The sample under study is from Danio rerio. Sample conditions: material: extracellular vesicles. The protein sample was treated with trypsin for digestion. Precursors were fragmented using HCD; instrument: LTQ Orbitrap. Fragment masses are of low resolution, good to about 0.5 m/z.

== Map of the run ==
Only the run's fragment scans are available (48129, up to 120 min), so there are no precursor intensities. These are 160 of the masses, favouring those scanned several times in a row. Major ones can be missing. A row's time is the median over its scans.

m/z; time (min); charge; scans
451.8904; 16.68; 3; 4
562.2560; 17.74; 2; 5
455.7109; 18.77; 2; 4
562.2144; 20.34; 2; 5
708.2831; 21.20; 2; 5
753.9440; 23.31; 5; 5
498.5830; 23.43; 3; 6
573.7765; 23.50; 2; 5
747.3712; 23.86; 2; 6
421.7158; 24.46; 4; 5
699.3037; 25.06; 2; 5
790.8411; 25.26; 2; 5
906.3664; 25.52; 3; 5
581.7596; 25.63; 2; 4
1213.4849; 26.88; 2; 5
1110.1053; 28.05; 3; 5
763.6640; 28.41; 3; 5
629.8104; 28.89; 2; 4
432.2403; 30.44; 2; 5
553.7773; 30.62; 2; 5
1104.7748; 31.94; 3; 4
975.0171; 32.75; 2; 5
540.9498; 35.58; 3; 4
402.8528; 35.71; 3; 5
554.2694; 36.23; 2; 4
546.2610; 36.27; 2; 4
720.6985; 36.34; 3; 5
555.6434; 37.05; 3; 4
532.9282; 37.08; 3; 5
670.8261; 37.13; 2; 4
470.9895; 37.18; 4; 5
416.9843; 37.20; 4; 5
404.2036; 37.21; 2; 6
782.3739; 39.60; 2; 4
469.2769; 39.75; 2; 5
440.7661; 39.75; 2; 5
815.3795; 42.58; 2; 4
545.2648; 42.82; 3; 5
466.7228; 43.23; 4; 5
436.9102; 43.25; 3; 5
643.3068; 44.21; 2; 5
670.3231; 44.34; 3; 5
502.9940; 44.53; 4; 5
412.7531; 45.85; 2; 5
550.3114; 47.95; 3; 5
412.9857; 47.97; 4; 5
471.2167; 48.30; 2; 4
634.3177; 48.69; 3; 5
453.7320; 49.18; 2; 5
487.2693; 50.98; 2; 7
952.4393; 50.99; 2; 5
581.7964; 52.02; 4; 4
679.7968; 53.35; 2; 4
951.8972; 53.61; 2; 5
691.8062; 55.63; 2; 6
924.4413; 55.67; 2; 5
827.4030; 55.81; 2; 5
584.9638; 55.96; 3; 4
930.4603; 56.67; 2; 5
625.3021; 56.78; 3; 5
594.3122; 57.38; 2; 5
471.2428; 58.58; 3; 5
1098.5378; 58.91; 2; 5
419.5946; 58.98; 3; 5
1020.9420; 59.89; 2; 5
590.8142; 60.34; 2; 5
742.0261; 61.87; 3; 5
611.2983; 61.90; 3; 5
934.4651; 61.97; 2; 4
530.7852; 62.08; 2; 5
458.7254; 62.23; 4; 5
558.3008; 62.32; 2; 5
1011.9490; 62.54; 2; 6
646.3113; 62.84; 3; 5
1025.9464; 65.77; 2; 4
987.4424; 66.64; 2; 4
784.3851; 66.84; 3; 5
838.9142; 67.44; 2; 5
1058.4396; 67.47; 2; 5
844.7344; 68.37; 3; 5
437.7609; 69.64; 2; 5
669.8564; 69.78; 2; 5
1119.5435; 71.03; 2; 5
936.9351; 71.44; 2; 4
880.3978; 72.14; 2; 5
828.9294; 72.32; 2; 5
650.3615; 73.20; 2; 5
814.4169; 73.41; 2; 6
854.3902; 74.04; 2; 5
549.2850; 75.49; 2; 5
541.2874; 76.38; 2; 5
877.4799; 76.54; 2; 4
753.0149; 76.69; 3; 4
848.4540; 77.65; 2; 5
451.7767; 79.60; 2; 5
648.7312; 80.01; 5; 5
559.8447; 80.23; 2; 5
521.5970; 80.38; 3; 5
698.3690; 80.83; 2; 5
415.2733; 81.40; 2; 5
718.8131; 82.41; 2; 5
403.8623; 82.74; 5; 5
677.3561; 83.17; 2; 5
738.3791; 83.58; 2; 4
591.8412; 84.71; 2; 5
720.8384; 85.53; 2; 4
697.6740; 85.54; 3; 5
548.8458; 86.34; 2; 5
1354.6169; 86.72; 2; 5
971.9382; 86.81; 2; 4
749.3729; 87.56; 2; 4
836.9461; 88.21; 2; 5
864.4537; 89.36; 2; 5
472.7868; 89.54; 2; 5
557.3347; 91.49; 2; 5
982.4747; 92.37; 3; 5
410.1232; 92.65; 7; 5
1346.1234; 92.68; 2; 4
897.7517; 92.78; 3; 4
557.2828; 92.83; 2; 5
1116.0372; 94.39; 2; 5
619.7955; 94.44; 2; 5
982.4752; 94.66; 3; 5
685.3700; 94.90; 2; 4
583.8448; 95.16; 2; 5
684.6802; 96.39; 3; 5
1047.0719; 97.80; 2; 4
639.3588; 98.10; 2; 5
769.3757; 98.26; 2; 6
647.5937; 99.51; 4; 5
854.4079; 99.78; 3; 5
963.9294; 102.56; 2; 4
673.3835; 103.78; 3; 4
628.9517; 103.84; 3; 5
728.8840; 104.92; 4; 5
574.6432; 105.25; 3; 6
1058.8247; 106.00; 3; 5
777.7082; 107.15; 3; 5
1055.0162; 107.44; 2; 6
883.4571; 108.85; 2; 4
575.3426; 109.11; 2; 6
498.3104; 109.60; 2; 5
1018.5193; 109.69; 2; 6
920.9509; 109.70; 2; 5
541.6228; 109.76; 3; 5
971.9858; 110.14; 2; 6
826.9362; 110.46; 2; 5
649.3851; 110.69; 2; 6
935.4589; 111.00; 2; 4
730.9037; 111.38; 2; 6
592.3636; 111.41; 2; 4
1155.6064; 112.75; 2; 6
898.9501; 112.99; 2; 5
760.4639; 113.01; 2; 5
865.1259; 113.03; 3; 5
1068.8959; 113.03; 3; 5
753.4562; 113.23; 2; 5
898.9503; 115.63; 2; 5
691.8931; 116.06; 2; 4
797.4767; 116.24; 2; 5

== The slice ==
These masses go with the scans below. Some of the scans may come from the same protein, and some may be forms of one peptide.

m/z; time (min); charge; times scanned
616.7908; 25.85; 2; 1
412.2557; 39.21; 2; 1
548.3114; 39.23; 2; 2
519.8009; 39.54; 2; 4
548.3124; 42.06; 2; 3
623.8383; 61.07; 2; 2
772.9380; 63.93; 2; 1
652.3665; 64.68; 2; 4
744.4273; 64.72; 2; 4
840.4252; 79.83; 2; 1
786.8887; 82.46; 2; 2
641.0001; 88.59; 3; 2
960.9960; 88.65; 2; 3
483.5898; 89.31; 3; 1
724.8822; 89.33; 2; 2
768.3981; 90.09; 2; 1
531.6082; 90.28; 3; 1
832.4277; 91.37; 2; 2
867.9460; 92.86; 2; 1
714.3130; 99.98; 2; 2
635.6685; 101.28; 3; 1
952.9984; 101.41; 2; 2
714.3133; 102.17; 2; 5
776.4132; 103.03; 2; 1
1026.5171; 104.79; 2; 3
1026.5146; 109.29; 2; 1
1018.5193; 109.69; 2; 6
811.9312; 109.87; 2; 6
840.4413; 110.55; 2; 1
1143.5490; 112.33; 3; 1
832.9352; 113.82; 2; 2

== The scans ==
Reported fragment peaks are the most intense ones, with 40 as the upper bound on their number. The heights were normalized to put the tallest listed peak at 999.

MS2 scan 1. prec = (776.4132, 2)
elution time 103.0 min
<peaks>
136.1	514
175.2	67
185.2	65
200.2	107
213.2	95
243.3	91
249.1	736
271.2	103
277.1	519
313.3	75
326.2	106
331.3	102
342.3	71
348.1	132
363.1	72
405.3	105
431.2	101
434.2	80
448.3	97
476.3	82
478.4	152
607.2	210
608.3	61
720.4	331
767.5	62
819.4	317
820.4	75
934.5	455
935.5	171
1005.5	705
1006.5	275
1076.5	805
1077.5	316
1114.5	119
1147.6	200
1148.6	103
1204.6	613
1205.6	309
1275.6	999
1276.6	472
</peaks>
ID: YLAGAAADVIEFGVR
Probability correct: 99%
Could also be: nothing close
Matched peaks:
y1 175.2
a2 249.1
b2 277.1
y3-H2O 313.3
y3 331.3
b3 348.1
b4 405.3
a5 448.3
b5 476.3
y4 478.4
y5 607.2
y5 iso1 608.3
y6 720.4
p-H2O++ 767.5
y7 819.4
y7 iso1 820.4
y8 934.5
y8 iso1 935.5
y9 1005.5
y9 iso1 1006.5
y10 1076.5
y10 iso1 1077.5
y11 1147.6
y11 iso1 1148.6
y12 1204.6
y12 iso1 1205.6
y13 1275.6
y13 iso1 1276.6

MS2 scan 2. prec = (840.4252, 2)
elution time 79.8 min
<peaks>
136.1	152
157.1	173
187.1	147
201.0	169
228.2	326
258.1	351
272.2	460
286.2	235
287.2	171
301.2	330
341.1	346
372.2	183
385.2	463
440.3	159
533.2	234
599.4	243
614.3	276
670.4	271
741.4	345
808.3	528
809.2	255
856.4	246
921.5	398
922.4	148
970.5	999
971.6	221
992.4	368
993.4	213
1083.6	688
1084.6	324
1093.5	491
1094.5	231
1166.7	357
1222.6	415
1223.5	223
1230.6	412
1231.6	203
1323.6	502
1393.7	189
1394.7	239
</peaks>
ID: AGSAYM[Oxidation]INDAATILPR
Probability correct: 99%
Could also be: nothing close
Matched peaks:
Y immonium 136.1
y1-H2O 157.1
y2 272.2
b4 287.2
y3 385.2
y5 599.4
y6 670.4
y7 741.4
y8 856.4
y9 970.5
y9 iso1 971.6
b10-H2O 992.4
b10-H2O iso1 993.4
y10 1083.6
y10 iso1 1084.6
y11 1230.6
y11 iso1 1231.6
y12 1393.7

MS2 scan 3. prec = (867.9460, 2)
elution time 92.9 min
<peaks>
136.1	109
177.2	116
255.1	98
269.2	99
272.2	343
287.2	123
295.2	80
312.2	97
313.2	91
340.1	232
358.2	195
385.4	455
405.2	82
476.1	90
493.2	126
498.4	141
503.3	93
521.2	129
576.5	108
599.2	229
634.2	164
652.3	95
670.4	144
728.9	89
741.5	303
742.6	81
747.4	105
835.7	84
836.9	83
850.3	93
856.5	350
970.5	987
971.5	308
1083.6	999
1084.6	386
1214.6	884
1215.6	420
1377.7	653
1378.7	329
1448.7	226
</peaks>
Compared with scan 2, the neutral mass is about 55.04 Da heavier. Shared peaks include scan 2's y2, y3, y6, y7, y8, y9 and y10. Moved by the same mass: that scan's y12 to 1448.7 (y13 here).
ID: AAGSAYMINDAATILPR
Probability correct: 99%
Could also be: nothing close
Matched peaks:
Y immonium 136.1
y2-NH3 255.1
b4-H2O 269.2
y2 272.2
b4 287.2
b5-H2O 340.1
b5 358.2
y3 385.4
a6 493.2
y4 498.4
b6-H2O 503.3
b6 521.2
b7-H2O 634.2
b7 652.3
y6 670.4
y7 741.5
y7 iso1 742.6
b8-H2O 747.4
y8 856.5
y9 970.5
y9 iso1 971.5
y10 1083.6
y10 iso1 1084.6
y11 1214.6
y11 iso1 1215.6
y12 1377.7
y12 iso1 1378.7
y13 1448.7

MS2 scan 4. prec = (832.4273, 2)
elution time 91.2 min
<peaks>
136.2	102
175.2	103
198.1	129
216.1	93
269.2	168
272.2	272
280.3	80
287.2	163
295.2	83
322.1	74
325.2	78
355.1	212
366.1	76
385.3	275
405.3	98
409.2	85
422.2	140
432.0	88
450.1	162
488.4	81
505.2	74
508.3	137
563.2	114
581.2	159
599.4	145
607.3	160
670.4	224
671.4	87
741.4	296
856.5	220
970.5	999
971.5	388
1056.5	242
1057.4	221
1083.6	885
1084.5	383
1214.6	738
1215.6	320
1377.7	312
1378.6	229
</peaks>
Compared with scan 2, the neutral mass is about 16.00 Da lighter. Recurring here: scan 2's y2, y3, y5, y6, y7, y8, y9 and y10. Moved by the same mass: that scan's y11 to 1214.6, y12 to 1377.7.
ID: AGSAYMINDAATILPR
Probability correct: 99%
Could also be: nothing close
Matched peaks:
Y immonium 136.2
y1 175.2
b3-H2O 198.1
b3 216.1
b4-H2O 269.2
y2 272.2
b4 287.2
y3 385.3
a5 422.2
b5 450.1
b6-H2O 563.2
b6 581.2
y5 599.4
y6 670.4
y6 iso1 671.4
y7 741.4
y8 856.5
y9 970.5
y9 iso1 971.5
y10 1083.6
y10 iso1 1084.5
y11 1214.6
y11 iso1 1215.6
y12 1377.7
y12 iso1 1378.6

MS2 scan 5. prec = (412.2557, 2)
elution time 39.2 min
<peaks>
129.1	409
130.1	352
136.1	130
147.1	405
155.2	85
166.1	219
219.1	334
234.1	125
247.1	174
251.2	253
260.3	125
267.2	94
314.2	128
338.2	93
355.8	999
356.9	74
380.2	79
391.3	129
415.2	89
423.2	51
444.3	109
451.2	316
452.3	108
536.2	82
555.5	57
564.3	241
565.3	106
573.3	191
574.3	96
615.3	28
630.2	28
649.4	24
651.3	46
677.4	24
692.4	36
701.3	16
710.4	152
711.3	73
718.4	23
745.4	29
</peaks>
ID: IHEALLK
Probability correct: 99%
Could also be: nothing close
Matched peaks:
y1-H2O 129.1
y1 147.1
b2-NH3 234.1
b2 251.2
y2 260.3
y6++ 355.8
b3 380.2
a4 423.2
y4 444.3
b4 451.2
b4 iso1 452.3
y5-H2O 555.5
b5 564.3
b5 iso1 565.3
y5 573.3
y5 iso1 574.3
a6 649.4
b6 677.4
y6-H2O 692.4
y6 710.4
y6 iso1 711.3

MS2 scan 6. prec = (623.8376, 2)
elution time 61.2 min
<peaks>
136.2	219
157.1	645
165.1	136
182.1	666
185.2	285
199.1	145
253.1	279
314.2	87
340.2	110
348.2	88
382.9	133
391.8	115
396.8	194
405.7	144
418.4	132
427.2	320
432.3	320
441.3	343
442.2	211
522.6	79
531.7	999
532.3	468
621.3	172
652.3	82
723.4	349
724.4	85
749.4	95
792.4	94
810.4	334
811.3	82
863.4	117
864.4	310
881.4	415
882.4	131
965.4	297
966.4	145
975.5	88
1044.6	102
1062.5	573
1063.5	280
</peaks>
ID: ALPTDKPLASAY
Probability correct: 99%
Could also be: nothing close
Matched peaks:
Y immonium 136.2
a2 157.1
y1 182.1
b2 185.2
y2 253.1
y3 340.2
y10-H2O++ 522.6
y10++ 531.7
y6 621.3
b7 723.4
b7 iso1 724.4
y7 749.4
y8 864.4
y9 965.4
y9 iso1 966.4
y10-H2O 1044.6
y10 1062.5
y10 iso1 1063.5

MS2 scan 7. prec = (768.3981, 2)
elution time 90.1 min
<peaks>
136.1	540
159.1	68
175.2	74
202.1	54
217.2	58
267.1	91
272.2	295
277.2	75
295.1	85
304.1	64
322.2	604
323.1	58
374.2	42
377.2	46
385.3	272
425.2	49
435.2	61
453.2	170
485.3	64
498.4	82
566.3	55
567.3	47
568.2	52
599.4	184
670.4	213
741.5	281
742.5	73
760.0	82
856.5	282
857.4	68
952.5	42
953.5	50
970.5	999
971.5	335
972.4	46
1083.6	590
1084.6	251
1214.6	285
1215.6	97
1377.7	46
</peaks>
Relative to scan 4, this peptide measures about 128.06 Da lighter. Recurring here: scan 4's y5, y6, y7, y8, y9, y10, y11 and y12. Moved by the same mass: scan 4's b4 to 159.1 (b2 here), b5 to 322.2 (b3 here), b6 to 453.2 (b4 here).
ID: SAYMINDAATILPR
Probability correct: 99%
Could also be: nothing close
Matched peaks:
Y immonium 136.1
b2 159.1
y1 175.2
y2 272.2
b3-H2O 304.1
b3 322.2
y3 385.3
a4 425.2
b4-H2O 435.2
b4 453.2
y4 498.4
b5 566.3
y5 599.4
y6 670.4
y7 741.5
y7 iso1 742.5
y8 856.5
y8 iso1 857.4
y9-H2O 952.5
y9-NH3 953.5
y9 970.5
y9 iso1 971.5
y10 1083.6
y10 iso1 1084.6
y11 1214.6
y11 iso1 1215.6
y12 1377.7

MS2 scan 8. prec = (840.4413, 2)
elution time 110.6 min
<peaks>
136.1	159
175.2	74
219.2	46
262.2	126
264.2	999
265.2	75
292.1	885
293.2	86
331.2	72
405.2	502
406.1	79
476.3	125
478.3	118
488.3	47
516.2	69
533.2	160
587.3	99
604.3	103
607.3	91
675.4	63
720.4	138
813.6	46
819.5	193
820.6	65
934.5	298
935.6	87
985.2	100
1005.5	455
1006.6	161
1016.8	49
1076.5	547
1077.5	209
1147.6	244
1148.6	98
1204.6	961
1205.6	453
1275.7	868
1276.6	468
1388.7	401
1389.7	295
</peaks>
Against scan 1, the neutral mass is about 128.06 Da heavier. Recurring here: scan 1's y6, y7, y8, y9, y10, y11, y12 and y13. Shifted by that mass: scan 1's b2 to 405.2 (b3 here), b3 to 476.3 (b4 here), b4 to 533.2 (b5 here), b5 to 604.3 (b6 here).
ID: [Carbamidomethyl]-AYLAGAAADVIEFGVR
Probability correct: 65%
Could also be: another sequence or form (35%)
Matched peaks:
Y immonium 136.1
y1 175.2
a2 264.2
b2 292.1
y3 331.2
b3 405.2
b3 iso1 406.1
b4 476.3
y4 478.3
b5-NH3 516.2
b5 533.2
b6-NH3 587.3
b6 604.3
y5 607.3
b7 675.4
y6 720.4
y7 819.5
y7 iso1 820.6
y8 934.5
y8 iso1 935.6
y9 1005.5
y9 iso1 1006.6
y10 1076.5
y10 iso1 1077.5
y11 1147.6
y11 iso1 1148.6
y12 1204.6
y12 iso1 1205.6
y13 1275.7
y13 iso1 1276.6
y14 1388.7
y14 iso1 1389.7

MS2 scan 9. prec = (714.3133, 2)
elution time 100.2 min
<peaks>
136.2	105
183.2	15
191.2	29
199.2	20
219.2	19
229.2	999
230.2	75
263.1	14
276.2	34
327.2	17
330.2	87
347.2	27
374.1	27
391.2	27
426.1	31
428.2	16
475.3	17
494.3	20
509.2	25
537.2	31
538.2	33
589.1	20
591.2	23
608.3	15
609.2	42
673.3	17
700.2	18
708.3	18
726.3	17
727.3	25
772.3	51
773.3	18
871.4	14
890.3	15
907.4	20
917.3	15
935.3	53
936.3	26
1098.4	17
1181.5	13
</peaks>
ID: AFQM[Oxidation]DYYYTPL
Probability correct: 99%
Could also be: nothing close
Matched peaks:
Y immonium 136.2
a2 191.2
y2 229.2
y3 330.2
b3 347.2
b4 494.3
b5-H2O 591.2
b5 609.2
b6 772.3
b6 iso1 773.3
a7 907.4
b7 935.3
b7 iso1 936.3
b8 1098.4
b9-H2O 1181.5

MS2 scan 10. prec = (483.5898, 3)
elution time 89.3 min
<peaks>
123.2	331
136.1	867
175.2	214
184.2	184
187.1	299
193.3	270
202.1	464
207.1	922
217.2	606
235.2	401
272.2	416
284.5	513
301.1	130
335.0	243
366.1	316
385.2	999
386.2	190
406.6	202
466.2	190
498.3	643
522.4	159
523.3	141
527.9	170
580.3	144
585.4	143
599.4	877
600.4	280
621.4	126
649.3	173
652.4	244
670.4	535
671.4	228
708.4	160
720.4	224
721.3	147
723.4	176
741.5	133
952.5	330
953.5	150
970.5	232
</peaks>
Against scan 7, the neutral mass is about 87.03 Da lighter. Shared peaks include that scan's y1, y2, y3, y4, y5, y6, y7 and y9. Shifted by that mass: that scan's b3 to 235.2 (b2 here), b4 to 366.1 (b3 here).
ID: AYMINDAATILPR
Probability correct: 99%
Could also be: nothing close
Matched peaks:
Y immonium 136.1
y1 175.2
y3++ 193.3
a2 207.1
b2 235.2
y2 272.2
b3 366.1
y3 385.2
y3 iso1 386.2
y4 498.3
b11-H2O++ 580.3
y5 599.4
y5 iso1 600.4
y6-H2O 652.4
y6 670.4
y6 iso1 671.4
b6 708.4
y7-H2O 723.4
y7 741.5
y9 970.5

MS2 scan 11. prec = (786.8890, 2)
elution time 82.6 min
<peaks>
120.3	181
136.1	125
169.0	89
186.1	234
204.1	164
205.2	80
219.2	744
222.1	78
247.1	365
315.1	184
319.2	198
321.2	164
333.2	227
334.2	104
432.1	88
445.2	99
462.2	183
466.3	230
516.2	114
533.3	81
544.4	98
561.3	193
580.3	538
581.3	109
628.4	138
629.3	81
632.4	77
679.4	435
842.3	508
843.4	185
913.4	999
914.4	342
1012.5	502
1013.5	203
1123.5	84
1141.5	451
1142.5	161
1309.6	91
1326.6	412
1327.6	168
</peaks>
ID: VFGQEVAYVNFDK[Carbamidomethyl]
Probability correct: 70%
Could also be: another sequence or form (30%)
Matched peaks:
F immonium 120.3
Y immonium 136.1
y1-H2O 186.1
y1 204.1
a2 219.2
b2 247.1
y2 319.2
b4 432.1
y3 466.3
a5 533.3
b5-NH3 544.4
b5 561.3
y4 580.3
y4 iso1 581.3
a6 632.4
y5 679.4
y6 842.3
y6 iso1 843.4
y7 913.4
y7 iso1 914.4
y8 1012.5
y8 iso1 1013.5
y9-H2O 1123.5
y9 1141.5
y9 iso1 1142.5
y11-NH3 1309.6
y11 1326.6
y11 iso1 1327.6

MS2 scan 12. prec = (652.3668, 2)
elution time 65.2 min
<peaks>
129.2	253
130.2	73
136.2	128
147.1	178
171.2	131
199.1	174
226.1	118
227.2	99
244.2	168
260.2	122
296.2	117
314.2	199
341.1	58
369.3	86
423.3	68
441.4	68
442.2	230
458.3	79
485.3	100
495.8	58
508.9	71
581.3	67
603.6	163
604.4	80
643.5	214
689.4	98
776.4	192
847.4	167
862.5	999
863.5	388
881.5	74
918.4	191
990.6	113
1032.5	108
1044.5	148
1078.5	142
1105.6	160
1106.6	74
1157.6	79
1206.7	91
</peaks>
ID: PTDKPLASAYLK
Probability correct: 99%
Could also be: nothing close
Matched peaks:
y1-H2O 129.2
Y immonium 136.2
y1 147.1
a2 171.2
b2 199.1
y2 260.2
b3-H2O 296.2
b3 314.2
y3 423.3
b9++ 441.4
b4 442.2
y9++ 495.8
y5 581.3
p-H2O++ 643.5
y8 862.5
y8 iso1 863.5
b9 881.5
y9 990.6
b10 1044.5
y10 1105.6
y10 iso1 1106.6
b11 1157.6
y11 1206.7

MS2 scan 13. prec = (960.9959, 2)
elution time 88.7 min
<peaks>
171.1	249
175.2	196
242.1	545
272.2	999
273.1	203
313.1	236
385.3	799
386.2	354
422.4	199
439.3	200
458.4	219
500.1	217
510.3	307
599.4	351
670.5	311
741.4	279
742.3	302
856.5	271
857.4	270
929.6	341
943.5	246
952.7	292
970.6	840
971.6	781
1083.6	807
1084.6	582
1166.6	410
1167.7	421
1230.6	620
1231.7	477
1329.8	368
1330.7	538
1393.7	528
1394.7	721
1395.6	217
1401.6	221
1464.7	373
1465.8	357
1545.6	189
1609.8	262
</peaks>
Relative to scan 2, the neutral mass is about 241.14 Da heavier. The peaks in common include scan 2's y5, y6, y7, y8, y9, y10, y11 and y12.
ID: IGAAGSAYM[Oxidation]INDAATILPR
Probability correct: 99%
Could also be: nothing close
Matched peaks:
b2 171.1
y1 175.2
b3 242.1
y2 272.2
b4 313.1
y3 385.3
b6-H2O 439.3
b7-H2O 510.3
y5 599.4
y6 670.5
y7 741.4
y8 856.5
y9 970.6
y10 1083.6
y10 iso1 1084.6
y11 1230.6
y11 iso1 1231.7
y12 1393.7
y13 1464.7
y13 iso1 1465.8

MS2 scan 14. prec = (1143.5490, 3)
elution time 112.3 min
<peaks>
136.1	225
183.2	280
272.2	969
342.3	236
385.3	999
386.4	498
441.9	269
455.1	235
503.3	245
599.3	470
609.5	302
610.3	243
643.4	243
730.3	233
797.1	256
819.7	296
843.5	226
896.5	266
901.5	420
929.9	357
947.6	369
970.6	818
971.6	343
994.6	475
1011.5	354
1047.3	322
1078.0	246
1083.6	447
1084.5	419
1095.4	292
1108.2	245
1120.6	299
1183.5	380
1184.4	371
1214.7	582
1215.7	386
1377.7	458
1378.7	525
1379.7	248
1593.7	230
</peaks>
Relative to scan 3, this peptide measures about 1693.75 Da heavier. Shared peaks include scan 3's y2, y3, y9, y10, y11 and y12.
ID: AFQMDYYYTPLMIGAAGSAYMINDAATILPR
Probability correct: 90%
Could also be: nothing close
Matched peaks:
Y immonium 136.1
y2 272.2
y3 385.3
y5 599.3
y15++ 797.1
b13++ 819.7
y18++ 896.5
b7-H2O 901.5
b17++ 947.6
y9 970.6
y9 iso1 971.6
y10 1083.6
b20++ 1108.2
b9 1183.5
y11 1214.7
y11 iso1 1215.7
y12 1377.7

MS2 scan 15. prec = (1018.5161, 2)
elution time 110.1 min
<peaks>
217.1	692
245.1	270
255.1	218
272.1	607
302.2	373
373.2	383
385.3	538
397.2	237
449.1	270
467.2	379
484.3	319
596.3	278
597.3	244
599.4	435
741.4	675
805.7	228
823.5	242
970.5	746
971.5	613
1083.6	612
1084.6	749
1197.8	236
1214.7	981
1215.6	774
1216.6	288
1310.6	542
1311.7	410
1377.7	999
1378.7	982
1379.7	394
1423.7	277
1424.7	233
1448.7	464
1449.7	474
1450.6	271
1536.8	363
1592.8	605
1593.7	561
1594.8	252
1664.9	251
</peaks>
Compared with scan 3, this peptide measures about 301.14 Da heavier. The peaks in common include scan 3's y2, y3, y7, y9, y10, y11, y12 and y13.
ID: MIGAAGSAYMINDAATILPR
Probability correct: 99%
Could also be: nothing close
Matched peaks:
a2 217.1
b2 245.1
y2-NH3 255.1
y2 272.1
b3 302.2
b4 373.2
y3 385.3
y5 599.4
y7 741.4
y16-H2O++ 823.5
y9 970.5
y10 1083.6
y11 1214.7
y11 iso1 1215.6
y12 1377.7
y12 iso1 1378.7
y13 1448.7
y13 iso1 1449.7
y15 1592.8
y15 iso1 1593.7

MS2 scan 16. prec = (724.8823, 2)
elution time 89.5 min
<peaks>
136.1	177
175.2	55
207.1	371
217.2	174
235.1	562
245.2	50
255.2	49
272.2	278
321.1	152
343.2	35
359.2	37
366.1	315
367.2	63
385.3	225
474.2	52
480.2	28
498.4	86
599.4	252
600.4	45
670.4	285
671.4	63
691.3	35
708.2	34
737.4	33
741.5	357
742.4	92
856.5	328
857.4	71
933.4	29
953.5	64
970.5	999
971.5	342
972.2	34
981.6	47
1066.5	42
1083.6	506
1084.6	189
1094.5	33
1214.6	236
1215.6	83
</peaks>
The same neutral mass as scan 10, at another charge and at about the same time. The peaks in common include scan 10's y1, y2, y3, y4, y5, y6, y7 and y9.
ID: AYMINDAATILPR
Probability correct: 99%
Could also be: nothing close
Matched peaks:
Y immonium 136.1
y1 175.2
a2 207.1
b2-H2O 217.2
b2 235.1
y2-NH3 255.2
y2 272.2
b3 366.1
y3 385.3
y4 498.4
y5 599.4
y5 iso1 600.4
y6 670.4
y6 iso1 671.4
b6-NH3 691.3
b6 708.2
y7 741.5
y7 iso1 742.4
y8 856.5
y8 iso1 857.4
b9-H2O 933.4
y9-NH3 953.5
y9 970.5
y9 iso1 971.5
y10-NH3 1066.5
y10 1083.6
y10 iso1 1084.6
y11 1214.6
y11 iso1 1215.6

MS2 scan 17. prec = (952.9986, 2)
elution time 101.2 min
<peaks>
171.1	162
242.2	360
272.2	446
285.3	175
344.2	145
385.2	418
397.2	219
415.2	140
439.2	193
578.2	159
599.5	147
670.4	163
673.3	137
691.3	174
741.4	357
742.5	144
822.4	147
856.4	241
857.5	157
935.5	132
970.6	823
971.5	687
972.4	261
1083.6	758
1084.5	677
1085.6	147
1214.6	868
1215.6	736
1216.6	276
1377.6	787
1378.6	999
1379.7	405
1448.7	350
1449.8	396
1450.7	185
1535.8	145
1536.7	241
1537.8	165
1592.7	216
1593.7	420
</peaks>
Relative to scan 13, this peptide measures about 15.99 Da lighter. The peaks in common include scan 13's b3, y2, y3, y6, y7, y8, y9 and y10. Moved by the same mass: scan 13's y11 to 1214.6, y12 to 1377.6, y13 to 1448.7.
ID: IGAAGSAYMINDAATILPR
Probability correct: 99%
Could also be: nothing close
Matched peaks:
b2 171.1
b3 242.2
y2 272.2
y3 385.2
b6-H2O 439.2
y6 670.4
b8-H2O 673.3
b8 691.3
y7 741.4
y7 iso1 742.5
b9 822.4
y8 856.4
y8 iso1 857.5
b10 935.5
y9 970.6
y10 1083.6
y11 1214.6
y11 iso1 1215.6
y12 1377.6
y13 1448.7
y13 iso1 1449.8
y14 1535.8
y15 1592.7

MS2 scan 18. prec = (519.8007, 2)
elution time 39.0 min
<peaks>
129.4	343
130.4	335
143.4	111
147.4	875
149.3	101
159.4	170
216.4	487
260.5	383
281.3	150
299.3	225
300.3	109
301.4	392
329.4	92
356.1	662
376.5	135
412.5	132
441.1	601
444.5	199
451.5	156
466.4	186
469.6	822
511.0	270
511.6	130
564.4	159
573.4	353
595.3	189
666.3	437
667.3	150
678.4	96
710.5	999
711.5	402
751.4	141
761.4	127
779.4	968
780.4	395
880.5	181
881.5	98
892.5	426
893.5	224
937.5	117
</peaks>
Compared with scan 5, this peptide measures about 215.09 Da heavier. Recurring here: scan 5's y1, y2, y4, y5, y6 and y6++. Moved by the same mass: that scan's b2 to 466.4 (b5 here), b3 to 595.3 (b6 here), b4 to 666.3 (b7 here), b5 to 779.4 (b8 here), b6 to 892.5 (b9 here).
ID: TGGIHEALLK
Probability correct: 99%
Could also be: nothing close
Matched peaks:
y1 147.4
b2 159.4
b3 216.4
y2 260.5
b4 329.4
y6++ 356.1
y7++ 412.5
y8++ 441.1
y4 444.5
b5 466.4
y9++ 469.6
p-H2O++ 511.0
y5 573.4
b6 595.3
b7 666.3
b7 iso1 667.3
y6 710.5
y6 iso1 711.5
b8-H2O 761.4
b8 779.4
b8 iso1 780.4
y8 880.5
y8 iso1 881.5
b9 892.5
b9 iso1 893.5
y9 937.5

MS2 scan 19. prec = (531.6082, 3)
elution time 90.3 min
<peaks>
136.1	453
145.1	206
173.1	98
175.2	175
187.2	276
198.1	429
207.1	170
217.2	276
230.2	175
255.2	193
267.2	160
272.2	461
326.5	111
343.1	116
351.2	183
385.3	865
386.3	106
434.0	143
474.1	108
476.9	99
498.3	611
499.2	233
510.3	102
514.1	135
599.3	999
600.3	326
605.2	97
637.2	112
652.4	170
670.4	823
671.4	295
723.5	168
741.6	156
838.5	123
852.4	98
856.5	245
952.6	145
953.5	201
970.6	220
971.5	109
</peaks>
Against scan 7, this peptide measures about 57.02 Da heavier. Recurring here: scan 7's y2, y3, y4, y5, y6, y7, y8 and y9. Moved by the same mass: scan 7's b4 to 510.3 (b5 here).
ID: GSAYMINDAATILPR
Probability correct: 99%
Could also be: nothing close
Matched peaks:
Y immonium 136.1
b2 145.1
y1 175.2
b3-H2O 198.1
y2 272.2
y3 385.3
y3 iso1 386.3
y9-H2O++ 476.9
y4 498.3
y4 iso1 499.2
b5 510.3
y5 599.3
y5 iso1 600.3
b6-H2O or b12++ 605.2
y6-H2O or b13-H2O++ 652.4
y6 670.4
y6 iso1 671.4
y7-H2O 723.5
y7 741.6
y8-H2O 838.5
b8 852.4
y8 856.5
y9-H2O 952.6
y9-NH3 953.5
y9 970.6
y9 iso1 971.5

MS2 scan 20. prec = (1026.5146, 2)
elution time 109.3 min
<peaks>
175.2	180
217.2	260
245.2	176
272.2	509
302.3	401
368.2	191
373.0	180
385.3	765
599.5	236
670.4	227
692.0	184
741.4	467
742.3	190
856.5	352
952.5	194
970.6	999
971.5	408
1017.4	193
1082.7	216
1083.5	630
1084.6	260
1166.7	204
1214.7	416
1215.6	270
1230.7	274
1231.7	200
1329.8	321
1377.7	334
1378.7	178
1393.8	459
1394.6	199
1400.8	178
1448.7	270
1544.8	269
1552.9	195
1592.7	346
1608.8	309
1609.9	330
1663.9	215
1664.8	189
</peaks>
Against scan 15, this peptide measures about 16.00 Da heavier. Recurring here: that scan's b3, b4, y2, y3, y5, y7, y9 and y10. Moved by the same mass: that scan's y11 to 1230.7, y12 to 1393.8, y15 to 1608.8.
ID: MIGAAGSAYM[Oxidation]INDAATILPR
Probability correct: 95%
Could also be: nothing close
Matched peaks:
y1 175.2
a2 217.2
b2 245.2
y2 272.2
b3 302.3
y3-NH3 368.2
b4 373.0
y3 385.3
y5 599.5
y6 670.4
y7 741.4
y7 iso1 742.3
y8 856.5
y9-H2O 952.5
y9 970.6
y9 iso1 971.5
p-H2O++ 1017.4
b11 1082.7
y10 1083.5
y10 iso1 1084.6
y11 1230.7
y11 iso1 1231.7
y12 1393.8
y12 iso1 1394.6
y15 1608.8
y15 iso1 1609.9

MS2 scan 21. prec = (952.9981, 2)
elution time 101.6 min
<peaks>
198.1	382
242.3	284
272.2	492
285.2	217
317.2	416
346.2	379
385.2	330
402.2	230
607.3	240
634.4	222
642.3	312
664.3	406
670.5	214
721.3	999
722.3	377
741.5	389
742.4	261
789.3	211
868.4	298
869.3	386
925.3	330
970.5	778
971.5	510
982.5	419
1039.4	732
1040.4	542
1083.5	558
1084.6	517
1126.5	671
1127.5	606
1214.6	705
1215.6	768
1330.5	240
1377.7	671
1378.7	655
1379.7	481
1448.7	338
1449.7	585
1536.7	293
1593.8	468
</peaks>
Same precursor as scan 17 and at about the same time. Recurring here: scan 17's y3, y6, y7, y9, y10, y11, y12 and y13.
ID: IGAAGSAYMINDAATILPR
Probability correct: 99%
Could also be: nothing close
Matched peaks:
b3 242.3
y2 272.2
a4 285.2
y3 385.2
y6 670.5
y7 741.5
y17++ 868.4
y9 970.5
y9 iso1 971.5
y10 1083.5
y11 1214.6
y12 1377.7
y12 iso1 1378.7
y13 1448.7

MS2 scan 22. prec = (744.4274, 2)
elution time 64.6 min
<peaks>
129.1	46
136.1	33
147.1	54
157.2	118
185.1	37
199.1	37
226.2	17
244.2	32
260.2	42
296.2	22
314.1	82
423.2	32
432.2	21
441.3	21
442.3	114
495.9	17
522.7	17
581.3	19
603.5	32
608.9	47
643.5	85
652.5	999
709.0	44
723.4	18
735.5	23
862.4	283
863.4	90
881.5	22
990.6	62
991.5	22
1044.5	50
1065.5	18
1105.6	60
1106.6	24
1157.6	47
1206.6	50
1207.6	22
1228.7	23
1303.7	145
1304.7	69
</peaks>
Against scan 12, the neutral mass is about 184.12 Da heavier. Recurring here: scan 12's y1, y2, y3, y5, y8, y9, y10 and y11. Moved by the same mass: scan 12's b9 to 1065.5 (b11 here), b10 to 1228.7 (b12 here).
ID: ALPTDKPLASAYLK
Probability correct: 99%
Could also be: nothing close
Matched peaks:
y1-H2O 129.1
Y immonium 136.1
y1 147.1
a2 157.2
b2 185.1
y2 260.2
y3 423.2
y5 581.3
y12-H2O++ 643.5
y12++ or y6 652.5
y13++ 709.0
b7 723.4
p-H2O++ 735.5
y8 862.4
y8 iso1 863.4
y9 990.6
y9 iso1 991.5
b11 1065.5
y10 1105.6
y10 iso1 1106.6
y11 1206.6
y11 iso1 1207.6
b12 1228.7
y12 1303.7
y12 iso1 1304.7

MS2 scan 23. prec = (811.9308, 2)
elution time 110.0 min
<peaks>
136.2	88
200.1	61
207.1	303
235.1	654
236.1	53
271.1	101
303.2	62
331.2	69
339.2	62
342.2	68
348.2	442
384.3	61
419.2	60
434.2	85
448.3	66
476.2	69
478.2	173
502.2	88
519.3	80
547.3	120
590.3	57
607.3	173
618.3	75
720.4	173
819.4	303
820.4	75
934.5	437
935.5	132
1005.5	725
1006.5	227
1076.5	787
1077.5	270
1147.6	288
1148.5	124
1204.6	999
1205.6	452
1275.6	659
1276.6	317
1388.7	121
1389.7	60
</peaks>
Against scan 1, this peptide measures about 71.04 Da heavier. Shared peaks include that scan's y6, y7, y8, y9, y10, y11, y12 and y13. Shifted by that mass: that scan's b2 to 348.2 (b3 here), b3 to 419.2 (b4 here), b4 to 476.2 (b5 here), b5 to 547.3 (b6 here).
ID: AYLAGAAADVIEFGVR
Probability correct: 99%
Could also be: nothing close
Matched peaks:
Y immonium 136.2
a2 207.1
b2 235.1
y3 331.2
b3 348.2
b4 419.2
a5 448.3
b5 476.2
y4 478.2
a6 519.3
b6 547.3
y5 607.3
b7 618.3
y6 720.4
y7 819.4
y7 iso1 820.4
y8 934.5
y8 iso1 935.5
y9 1005.5
y9 iso1 1006.5
y10 1076.5
y10 iso1 1077.5
y11 1147.6
y11 iso1 1148.5
y12 1204.6
y12 iso1 1205.6
y13 1275.6
y13 iso1 1276.6
y14 1388.7
y14 iso1 1389.7

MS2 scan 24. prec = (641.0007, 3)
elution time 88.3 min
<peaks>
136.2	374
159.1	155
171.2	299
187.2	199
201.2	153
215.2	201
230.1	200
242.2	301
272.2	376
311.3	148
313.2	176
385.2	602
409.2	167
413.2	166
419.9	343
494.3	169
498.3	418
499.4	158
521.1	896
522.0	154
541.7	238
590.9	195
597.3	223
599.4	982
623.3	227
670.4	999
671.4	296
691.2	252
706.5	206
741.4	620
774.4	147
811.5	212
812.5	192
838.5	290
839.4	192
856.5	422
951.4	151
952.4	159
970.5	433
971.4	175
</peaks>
The same neutral mass as scan 13, in a different charge state and at about the same time. The peaks in common include scan 13's b4, y2, y3, y5, y6, y7, y8 and y9.
ID: IGAAGSAYM[Oxidation]INDAATILPR
Probability correct: 99%
Could also be: nothing close
Matched peaks:
Y immonium 136.2
b2 171.2
b3 242.2
y2 272.2
b4 313.2
y3 385.2
b9++ 419.9
y4 498.3
y4 iso1 499.4
b12++ 590.9
y5 599.4
y6 670.4
y6 iso1 671.4
b8 691.2
y7 741.4
b9 or y8-H2O 838.5
y8 856.5
b10 951.4
y9 970.5
y9 iso1 971.4

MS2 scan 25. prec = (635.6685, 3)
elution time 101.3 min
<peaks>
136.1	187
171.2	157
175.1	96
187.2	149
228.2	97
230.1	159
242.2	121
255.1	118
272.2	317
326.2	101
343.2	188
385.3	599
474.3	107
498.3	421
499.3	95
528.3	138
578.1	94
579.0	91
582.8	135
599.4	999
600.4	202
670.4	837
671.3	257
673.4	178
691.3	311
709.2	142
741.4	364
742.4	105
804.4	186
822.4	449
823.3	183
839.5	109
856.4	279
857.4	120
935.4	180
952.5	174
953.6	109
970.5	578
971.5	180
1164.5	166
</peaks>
Same neutral mass as scan 17, in a different charge state and at about the same time. Recurring here: scan 17's b9, b10, y2, y3, y6, y7, y8 and y9.
ID: IGAAGSAYMINDAATILPR
Probability correct: 99%
Could also be: nothing close
Matched peaks:
Y immonium 136.1
b2 171.2
y1 175.1
b3 242.2
y2-NH3 255.1
y2 272.2
y3 385.3
y4 498.3
y4 iso1 499.3
b7 528.3
b12++ 582.8
y5 599.4
y5 iso1 600.4
y6 670.4
y6 iso1 671.3
b8-H2O 673.4
b8 691.3
y7 741.4
y7 iso1 742.4
b9-H2O 804.4
b9 822.4
b9 iso1 823.3
y8-NH3 839.5
y8 856.4
y8 iso1 857.4
b10 935.4
y9-H2O 952.5
y9-H2O iso1 953.6
y9 970.5
y9 iso1 971.5
b12 1164.5

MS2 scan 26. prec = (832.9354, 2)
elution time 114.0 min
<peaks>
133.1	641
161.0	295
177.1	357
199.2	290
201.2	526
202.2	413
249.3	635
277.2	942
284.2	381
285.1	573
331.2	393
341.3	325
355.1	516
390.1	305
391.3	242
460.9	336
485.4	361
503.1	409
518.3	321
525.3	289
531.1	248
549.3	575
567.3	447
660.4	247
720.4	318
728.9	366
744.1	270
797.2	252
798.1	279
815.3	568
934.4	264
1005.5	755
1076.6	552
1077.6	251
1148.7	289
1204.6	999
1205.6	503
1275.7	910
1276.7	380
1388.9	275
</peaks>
Compared with scan 23, this peptide measures about 42.01 Da heavier. Shared peaks include that scan's y3, y6, y8, y9, y10, y12, y13 and y14. Moved by the same mass: that scan's b2 to 277.2, b3 to 390.1, b5 to 518.3, b7 to 660.4.
ID: [Acetyl]-AYLAGAAADVIEFGVR
Probability correct: 80%
Could also be: another sequence or form (20%)
Matched peaks:
b2 277.2
y3 331.2
b3 390.1
b5 518.3
b7 660.4
y6 720.4
y8 934.4
y9 1005.5
y10 1076.6
y10 iso1 1077.6
y12 1204.6
y12 iso1 1205.6
y13 1275.7
y13 iso1 1276.7
y14 1388.9

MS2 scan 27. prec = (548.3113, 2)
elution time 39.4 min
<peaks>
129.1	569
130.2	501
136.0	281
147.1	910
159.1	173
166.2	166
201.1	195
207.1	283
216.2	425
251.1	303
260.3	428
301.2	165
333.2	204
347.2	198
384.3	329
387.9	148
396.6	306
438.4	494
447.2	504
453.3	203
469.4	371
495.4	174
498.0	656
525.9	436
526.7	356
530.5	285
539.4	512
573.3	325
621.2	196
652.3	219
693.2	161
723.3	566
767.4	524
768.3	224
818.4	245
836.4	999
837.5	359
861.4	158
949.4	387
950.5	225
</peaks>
Against scan 18, the neutral mass is about 57.02 Da heavier. The peaks in common include that scan's b2, b3, y1, y2 and y5. Shifted by that mass: that scan's b6 to 652.3, b7 to 723.3, b8 to 836.4, b9 to 949.4, y6 to 767.4.
ID: TGGIH[Carbamidomethyl]EALLK
Probability correct: 75%
Could also be: another sequence or form (25%)
Matched peaks:
y1-H2O 129.1
y1 147.1
b2 159.1
b3 216.2
y2 260.3
a4 301.2
y6++ 384.3
y8++ 469.4
y9++ 498.0
p-H2O++ 539.4
y5 573.3
b6 652.3
b7 723.3
y6 767.4
y6 iso1 768.3
b8-H2O 818.4
b8 836.4
b8 iso1 837.5
b9 949.4
b9 iso1 950.5

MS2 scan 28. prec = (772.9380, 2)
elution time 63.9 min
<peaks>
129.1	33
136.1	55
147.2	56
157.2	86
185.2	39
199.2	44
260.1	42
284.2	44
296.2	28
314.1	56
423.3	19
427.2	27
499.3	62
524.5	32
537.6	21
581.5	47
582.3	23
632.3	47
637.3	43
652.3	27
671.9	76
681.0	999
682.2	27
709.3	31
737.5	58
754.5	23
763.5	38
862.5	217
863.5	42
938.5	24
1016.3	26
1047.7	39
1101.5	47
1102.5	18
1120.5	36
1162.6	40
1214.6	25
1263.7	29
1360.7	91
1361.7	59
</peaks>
Against scan 22, this peptide measures about 57.02 Da heavier. Shared peaks include scan 22's b2, y1, y2, y3, y5 and y8. Moved by the same mass, divided by the ion's charge: scan 22's y9 to 1047.7, y10 to 1162.6, y11 to 1263.7, y12 to 1360.7, y13++ to 737.5.
ID: ALPTDK[Carbamidomethyl]PLASAYLK
Probability correct: 70%
Could also be: another sequence or form (30%)
Matched peaks:
y1-H2O 129.1
Y immonium 136.1
y1 147.2
a2 157.2
b2 185.2
y2 260.1
y3 423.3
y9++ 524.5
y5 581.5
y5 iso1 582.3
y11++ 632.3
y6 652.3
y12++ 681.0
y13++ 737.5
b7-NH3 763.5
y8 862.5
y8 iso1 863.5
y9 1047.7
y10 1162.6
y11 1263.7
y12 1360.7
y12 iso1 1361.7

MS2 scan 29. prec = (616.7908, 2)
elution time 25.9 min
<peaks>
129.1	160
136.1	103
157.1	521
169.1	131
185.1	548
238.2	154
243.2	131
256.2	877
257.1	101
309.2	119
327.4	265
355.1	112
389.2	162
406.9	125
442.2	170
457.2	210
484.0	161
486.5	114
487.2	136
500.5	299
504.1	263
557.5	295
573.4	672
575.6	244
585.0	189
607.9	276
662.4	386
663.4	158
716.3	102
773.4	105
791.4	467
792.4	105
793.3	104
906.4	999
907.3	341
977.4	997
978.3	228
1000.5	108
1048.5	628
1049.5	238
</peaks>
ID: SPAADESADRIT
Probability correct: 99%
Could also be: nothing close
Matched peaks:
a2 157.1
b2 185.1
b3-H2O 238.2
b3 256.2
b4-H2O 309.2
b4 327.4
y3 389.2
b5 442.2
y4-NH3 487.2
y4 504.1
b11++ or y5-H2O 557.5
y11++ 573.4
y5 575.6
p-H2O++ 607.9
y6 662.4
y6 iso1 663.4
y7-H2O 773.4
y7 791.4
y7 iso1 792.4
y8 906.4
y8 iso1 907.3
y9 977.4
y9 iso1 978.3
b10 1000.5
y10 1048.5
y10 iso1 1049.5

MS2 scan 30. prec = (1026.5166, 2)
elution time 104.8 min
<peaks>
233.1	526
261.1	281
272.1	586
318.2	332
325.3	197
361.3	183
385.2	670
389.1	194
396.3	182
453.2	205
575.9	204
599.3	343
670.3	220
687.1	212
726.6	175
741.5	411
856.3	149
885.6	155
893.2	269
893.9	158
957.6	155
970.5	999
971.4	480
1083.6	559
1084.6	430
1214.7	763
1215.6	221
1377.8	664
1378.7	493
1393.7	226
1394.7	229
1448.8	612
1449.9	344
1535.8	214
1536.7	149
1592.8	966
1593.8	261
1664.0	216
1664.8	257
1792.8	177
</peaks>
Same precursor as scan 20, but 5 min earlier. A modification may sit on another residue here, which would move the fragments between the two sites. The peaks in common include scan 20's y2, y3, y5, y6, y7, y8, y9 and y10.
ID: M[Oxidation]IGAAGSAYMINDAATILPR
Probability correct: 99%
Could also be: nothing close
Matched peaks:
a2 233.1
b2 261.1
y2 272.1
b3 318.2
a4 361.3
y3 385.2
b4 389.1
y5 599.3
y6 670.3
y7 741.5
y8 856.3
y9 970.5
y9 iso1 971.4
y10 1083.6
y10 iso1 1084.6
y11 1214.7
y11 iso1 1215.6
y12 1377.8
y12 iso1 1378.7
y13 1448.8
y13 iso1 1449.9
y14 1535.8
y15 1592.8
y15 iso1 1593.8
y16 1664.0
y16 iso1 1664.8

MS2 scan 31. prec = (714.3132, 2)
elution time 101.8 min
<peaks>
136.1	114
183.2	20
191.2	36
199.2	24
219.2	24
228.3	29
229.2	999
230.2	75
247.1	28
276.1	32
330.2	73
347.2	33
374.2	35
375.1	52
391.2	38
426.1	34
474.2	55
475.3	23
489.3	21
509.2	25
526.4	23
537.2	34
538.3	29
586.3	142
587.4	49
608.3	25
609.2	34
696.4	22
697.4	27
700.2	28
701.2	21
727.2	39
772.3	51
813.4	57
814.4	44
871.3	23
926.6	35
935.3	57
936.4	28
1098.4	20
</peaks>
Same precursor as scan 9, but 2 min later. The peaks in common include scan 9's b3, b5, b6, b7, b8 and y2.
ID: AFQM[Oxidation]DYYYTPL
Probability correct: 99%
Could also be: nothing close
Matched peaks:
Y immonium 136.1
a2 191.2
b2 219.2
y2 229.2
b3 347.2
b5 609.2
b6 772.3
b7 935.3
b7 iso1 936.4
b8 1098.4

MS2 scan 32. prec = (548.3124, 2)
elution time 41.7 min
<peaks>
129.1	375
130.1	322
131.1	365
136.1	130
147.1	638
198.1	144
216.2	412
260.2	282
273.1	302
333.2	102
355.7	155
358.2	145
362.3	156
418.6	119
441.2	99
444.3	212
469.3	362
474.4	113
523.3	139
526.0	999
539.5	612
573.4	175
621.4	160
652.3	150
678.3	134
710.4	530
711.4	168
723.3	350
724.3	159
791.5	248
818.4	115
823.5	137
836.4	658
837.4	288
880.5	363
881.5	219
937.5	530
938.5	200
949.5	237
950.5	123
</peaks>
Relative to scan 18, the neutral mass is about 57.02 Da heavier. The peaks in common include scan 18's y4, y5, y6, y6++, y8, y8++, y9 and y9++. Moved by the same mass: that scan's b2 to 216.2, b3 to 273.1, b5 to 523.3, b6 to 652.3, b7 to 723.3.
ID: [Carbamidomethyl]-TGGIHEALLK
Probability correct: 70%
Could also be: another sequence or form (30%)
Matched peaks:
y1-H2O 129.1
a1 131.1
y1 147.1
b2-H2O 198.1
b2 216.2
y2 260.2
b3 273.1
y6++ 355.7
a4 358.2
b7++ 362.3
y8++ 441.2
y4 444.3
y9++ 469.3
b5 523.3
p-H2O++ 539.5
y5 573.4
b6 652.3
y6 710.4
y6 iso1 711.4
b7 723.3
b7 iso1 724.3
b8-H2O 818.4
y7 823.5
b8 836.4
b8 iso1 837.4
y8 880.5
y8 iso1 881.5
y9 937.5
y9 iso1 938.5
b9 949.5
b9 iso1 950.5

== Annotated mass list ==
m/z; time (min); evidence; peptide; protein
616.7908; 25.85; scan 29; SPAADESADRIT; vtg1
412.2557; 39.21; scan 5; IHEALLK; vtg1
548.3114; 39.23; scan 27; TGGIH[Carbamidomethyl]EALLK (uncertain); vtg1, if the peptide is right
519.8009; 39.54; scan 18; TGGIHEALLK; vtg1
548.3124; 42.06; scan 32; [Carbamidomethyl]-TGGIHEALLK (uncertain); vtg1, if the peptide is right
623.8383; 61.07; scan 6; ALPTDKPLASAY; vtg1
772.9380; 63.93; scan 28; ALPTDK[Carbamidomethyl]PLASAYLK (uncertain); vtg1, if the peptide is right
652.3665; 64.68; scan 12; PTDKPLASAYLK; vtg1
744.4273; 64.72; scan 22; ALPTDKPLASAYLK; vtg1
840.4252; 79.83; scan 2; AGSAYM[Oxidation]INDAATILPR; vtg1
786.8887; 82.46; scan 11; VFGQEVAYVNFDK[Carbamidomethyl] (uncertain); vtg1, if the peptide is right
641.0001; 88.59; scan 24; IGAAGSAYM[Oxidation]INDAATILPR; vtg1
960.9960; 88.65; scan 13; IGAAGSAYM[Oxidation]INDAATILPR; vtg1
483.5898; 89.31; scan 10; AYMINDAATILPR; vtg1
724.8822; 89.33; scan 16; AYMINDAATILPR; vtg1
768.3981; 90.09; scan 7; SAYMINDAATILPR; vtg1
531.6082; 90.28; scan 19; GSAYMINDAATILPR; vtg1
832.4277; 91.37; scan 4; AGSAYMINDAATILPR; vtg1
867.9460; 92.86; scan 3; AAGSAYMINDAATILPR; vtg1
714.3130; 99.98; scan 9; AFQM[Oxidation]DYYYTPL; vtg1
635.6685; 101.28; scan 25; IGAAGSAYMINDAATILPR; vtg1
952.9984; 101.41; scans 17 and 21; IGAAGSAYMINDAATILPR; vtg1
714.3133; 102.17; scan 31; AFQM[Oxidation]DYYYTPL; vtg1
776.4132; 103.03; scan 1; YLAGAAADVIEFGVR; vtg1
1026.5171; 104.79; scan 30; M[Oxidation]IGAAGSAYMINDAATILPR; vtg1
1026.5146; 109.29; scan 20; MIGAAGSAYM[Oxidation]INDAATILPR; vtg1
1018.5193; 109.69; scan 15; MIGAAGSAYMINDAATILPR; vtg1
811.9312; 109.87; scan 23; AYLAGAAADVIEFGVR; vtg1
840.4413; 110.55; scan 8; [Carbamidomethyl]-AYLAGAAADVIEFGVR (uncertain); vtg1, if the peptide is right
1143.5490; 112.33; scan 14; AFQMDYYYTPLMIGAAGSAYMINDAATILPR; vtg1
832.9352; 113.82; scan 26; [Acetyl]-AYLAGAAADVIEFGVR (uncertain); vtg1, if the peptide is right

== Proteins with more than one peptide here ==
- Scans 1, 2, 3, 4, 5, 6, 7, 9, 10, 12, 13, 14, 15, 16, 17, 18, 19, 20, 21, 22, 23, 24, 25, 29, 30 and 31: 17 peptides of Vitellogenin 1 (vtg1, Q1LWN2). These scans cover residues 630-660, 668-705 and 719-732 of its 1362 residues. Scans 8, 11, 26, 27, 28 and 32 may belong here too.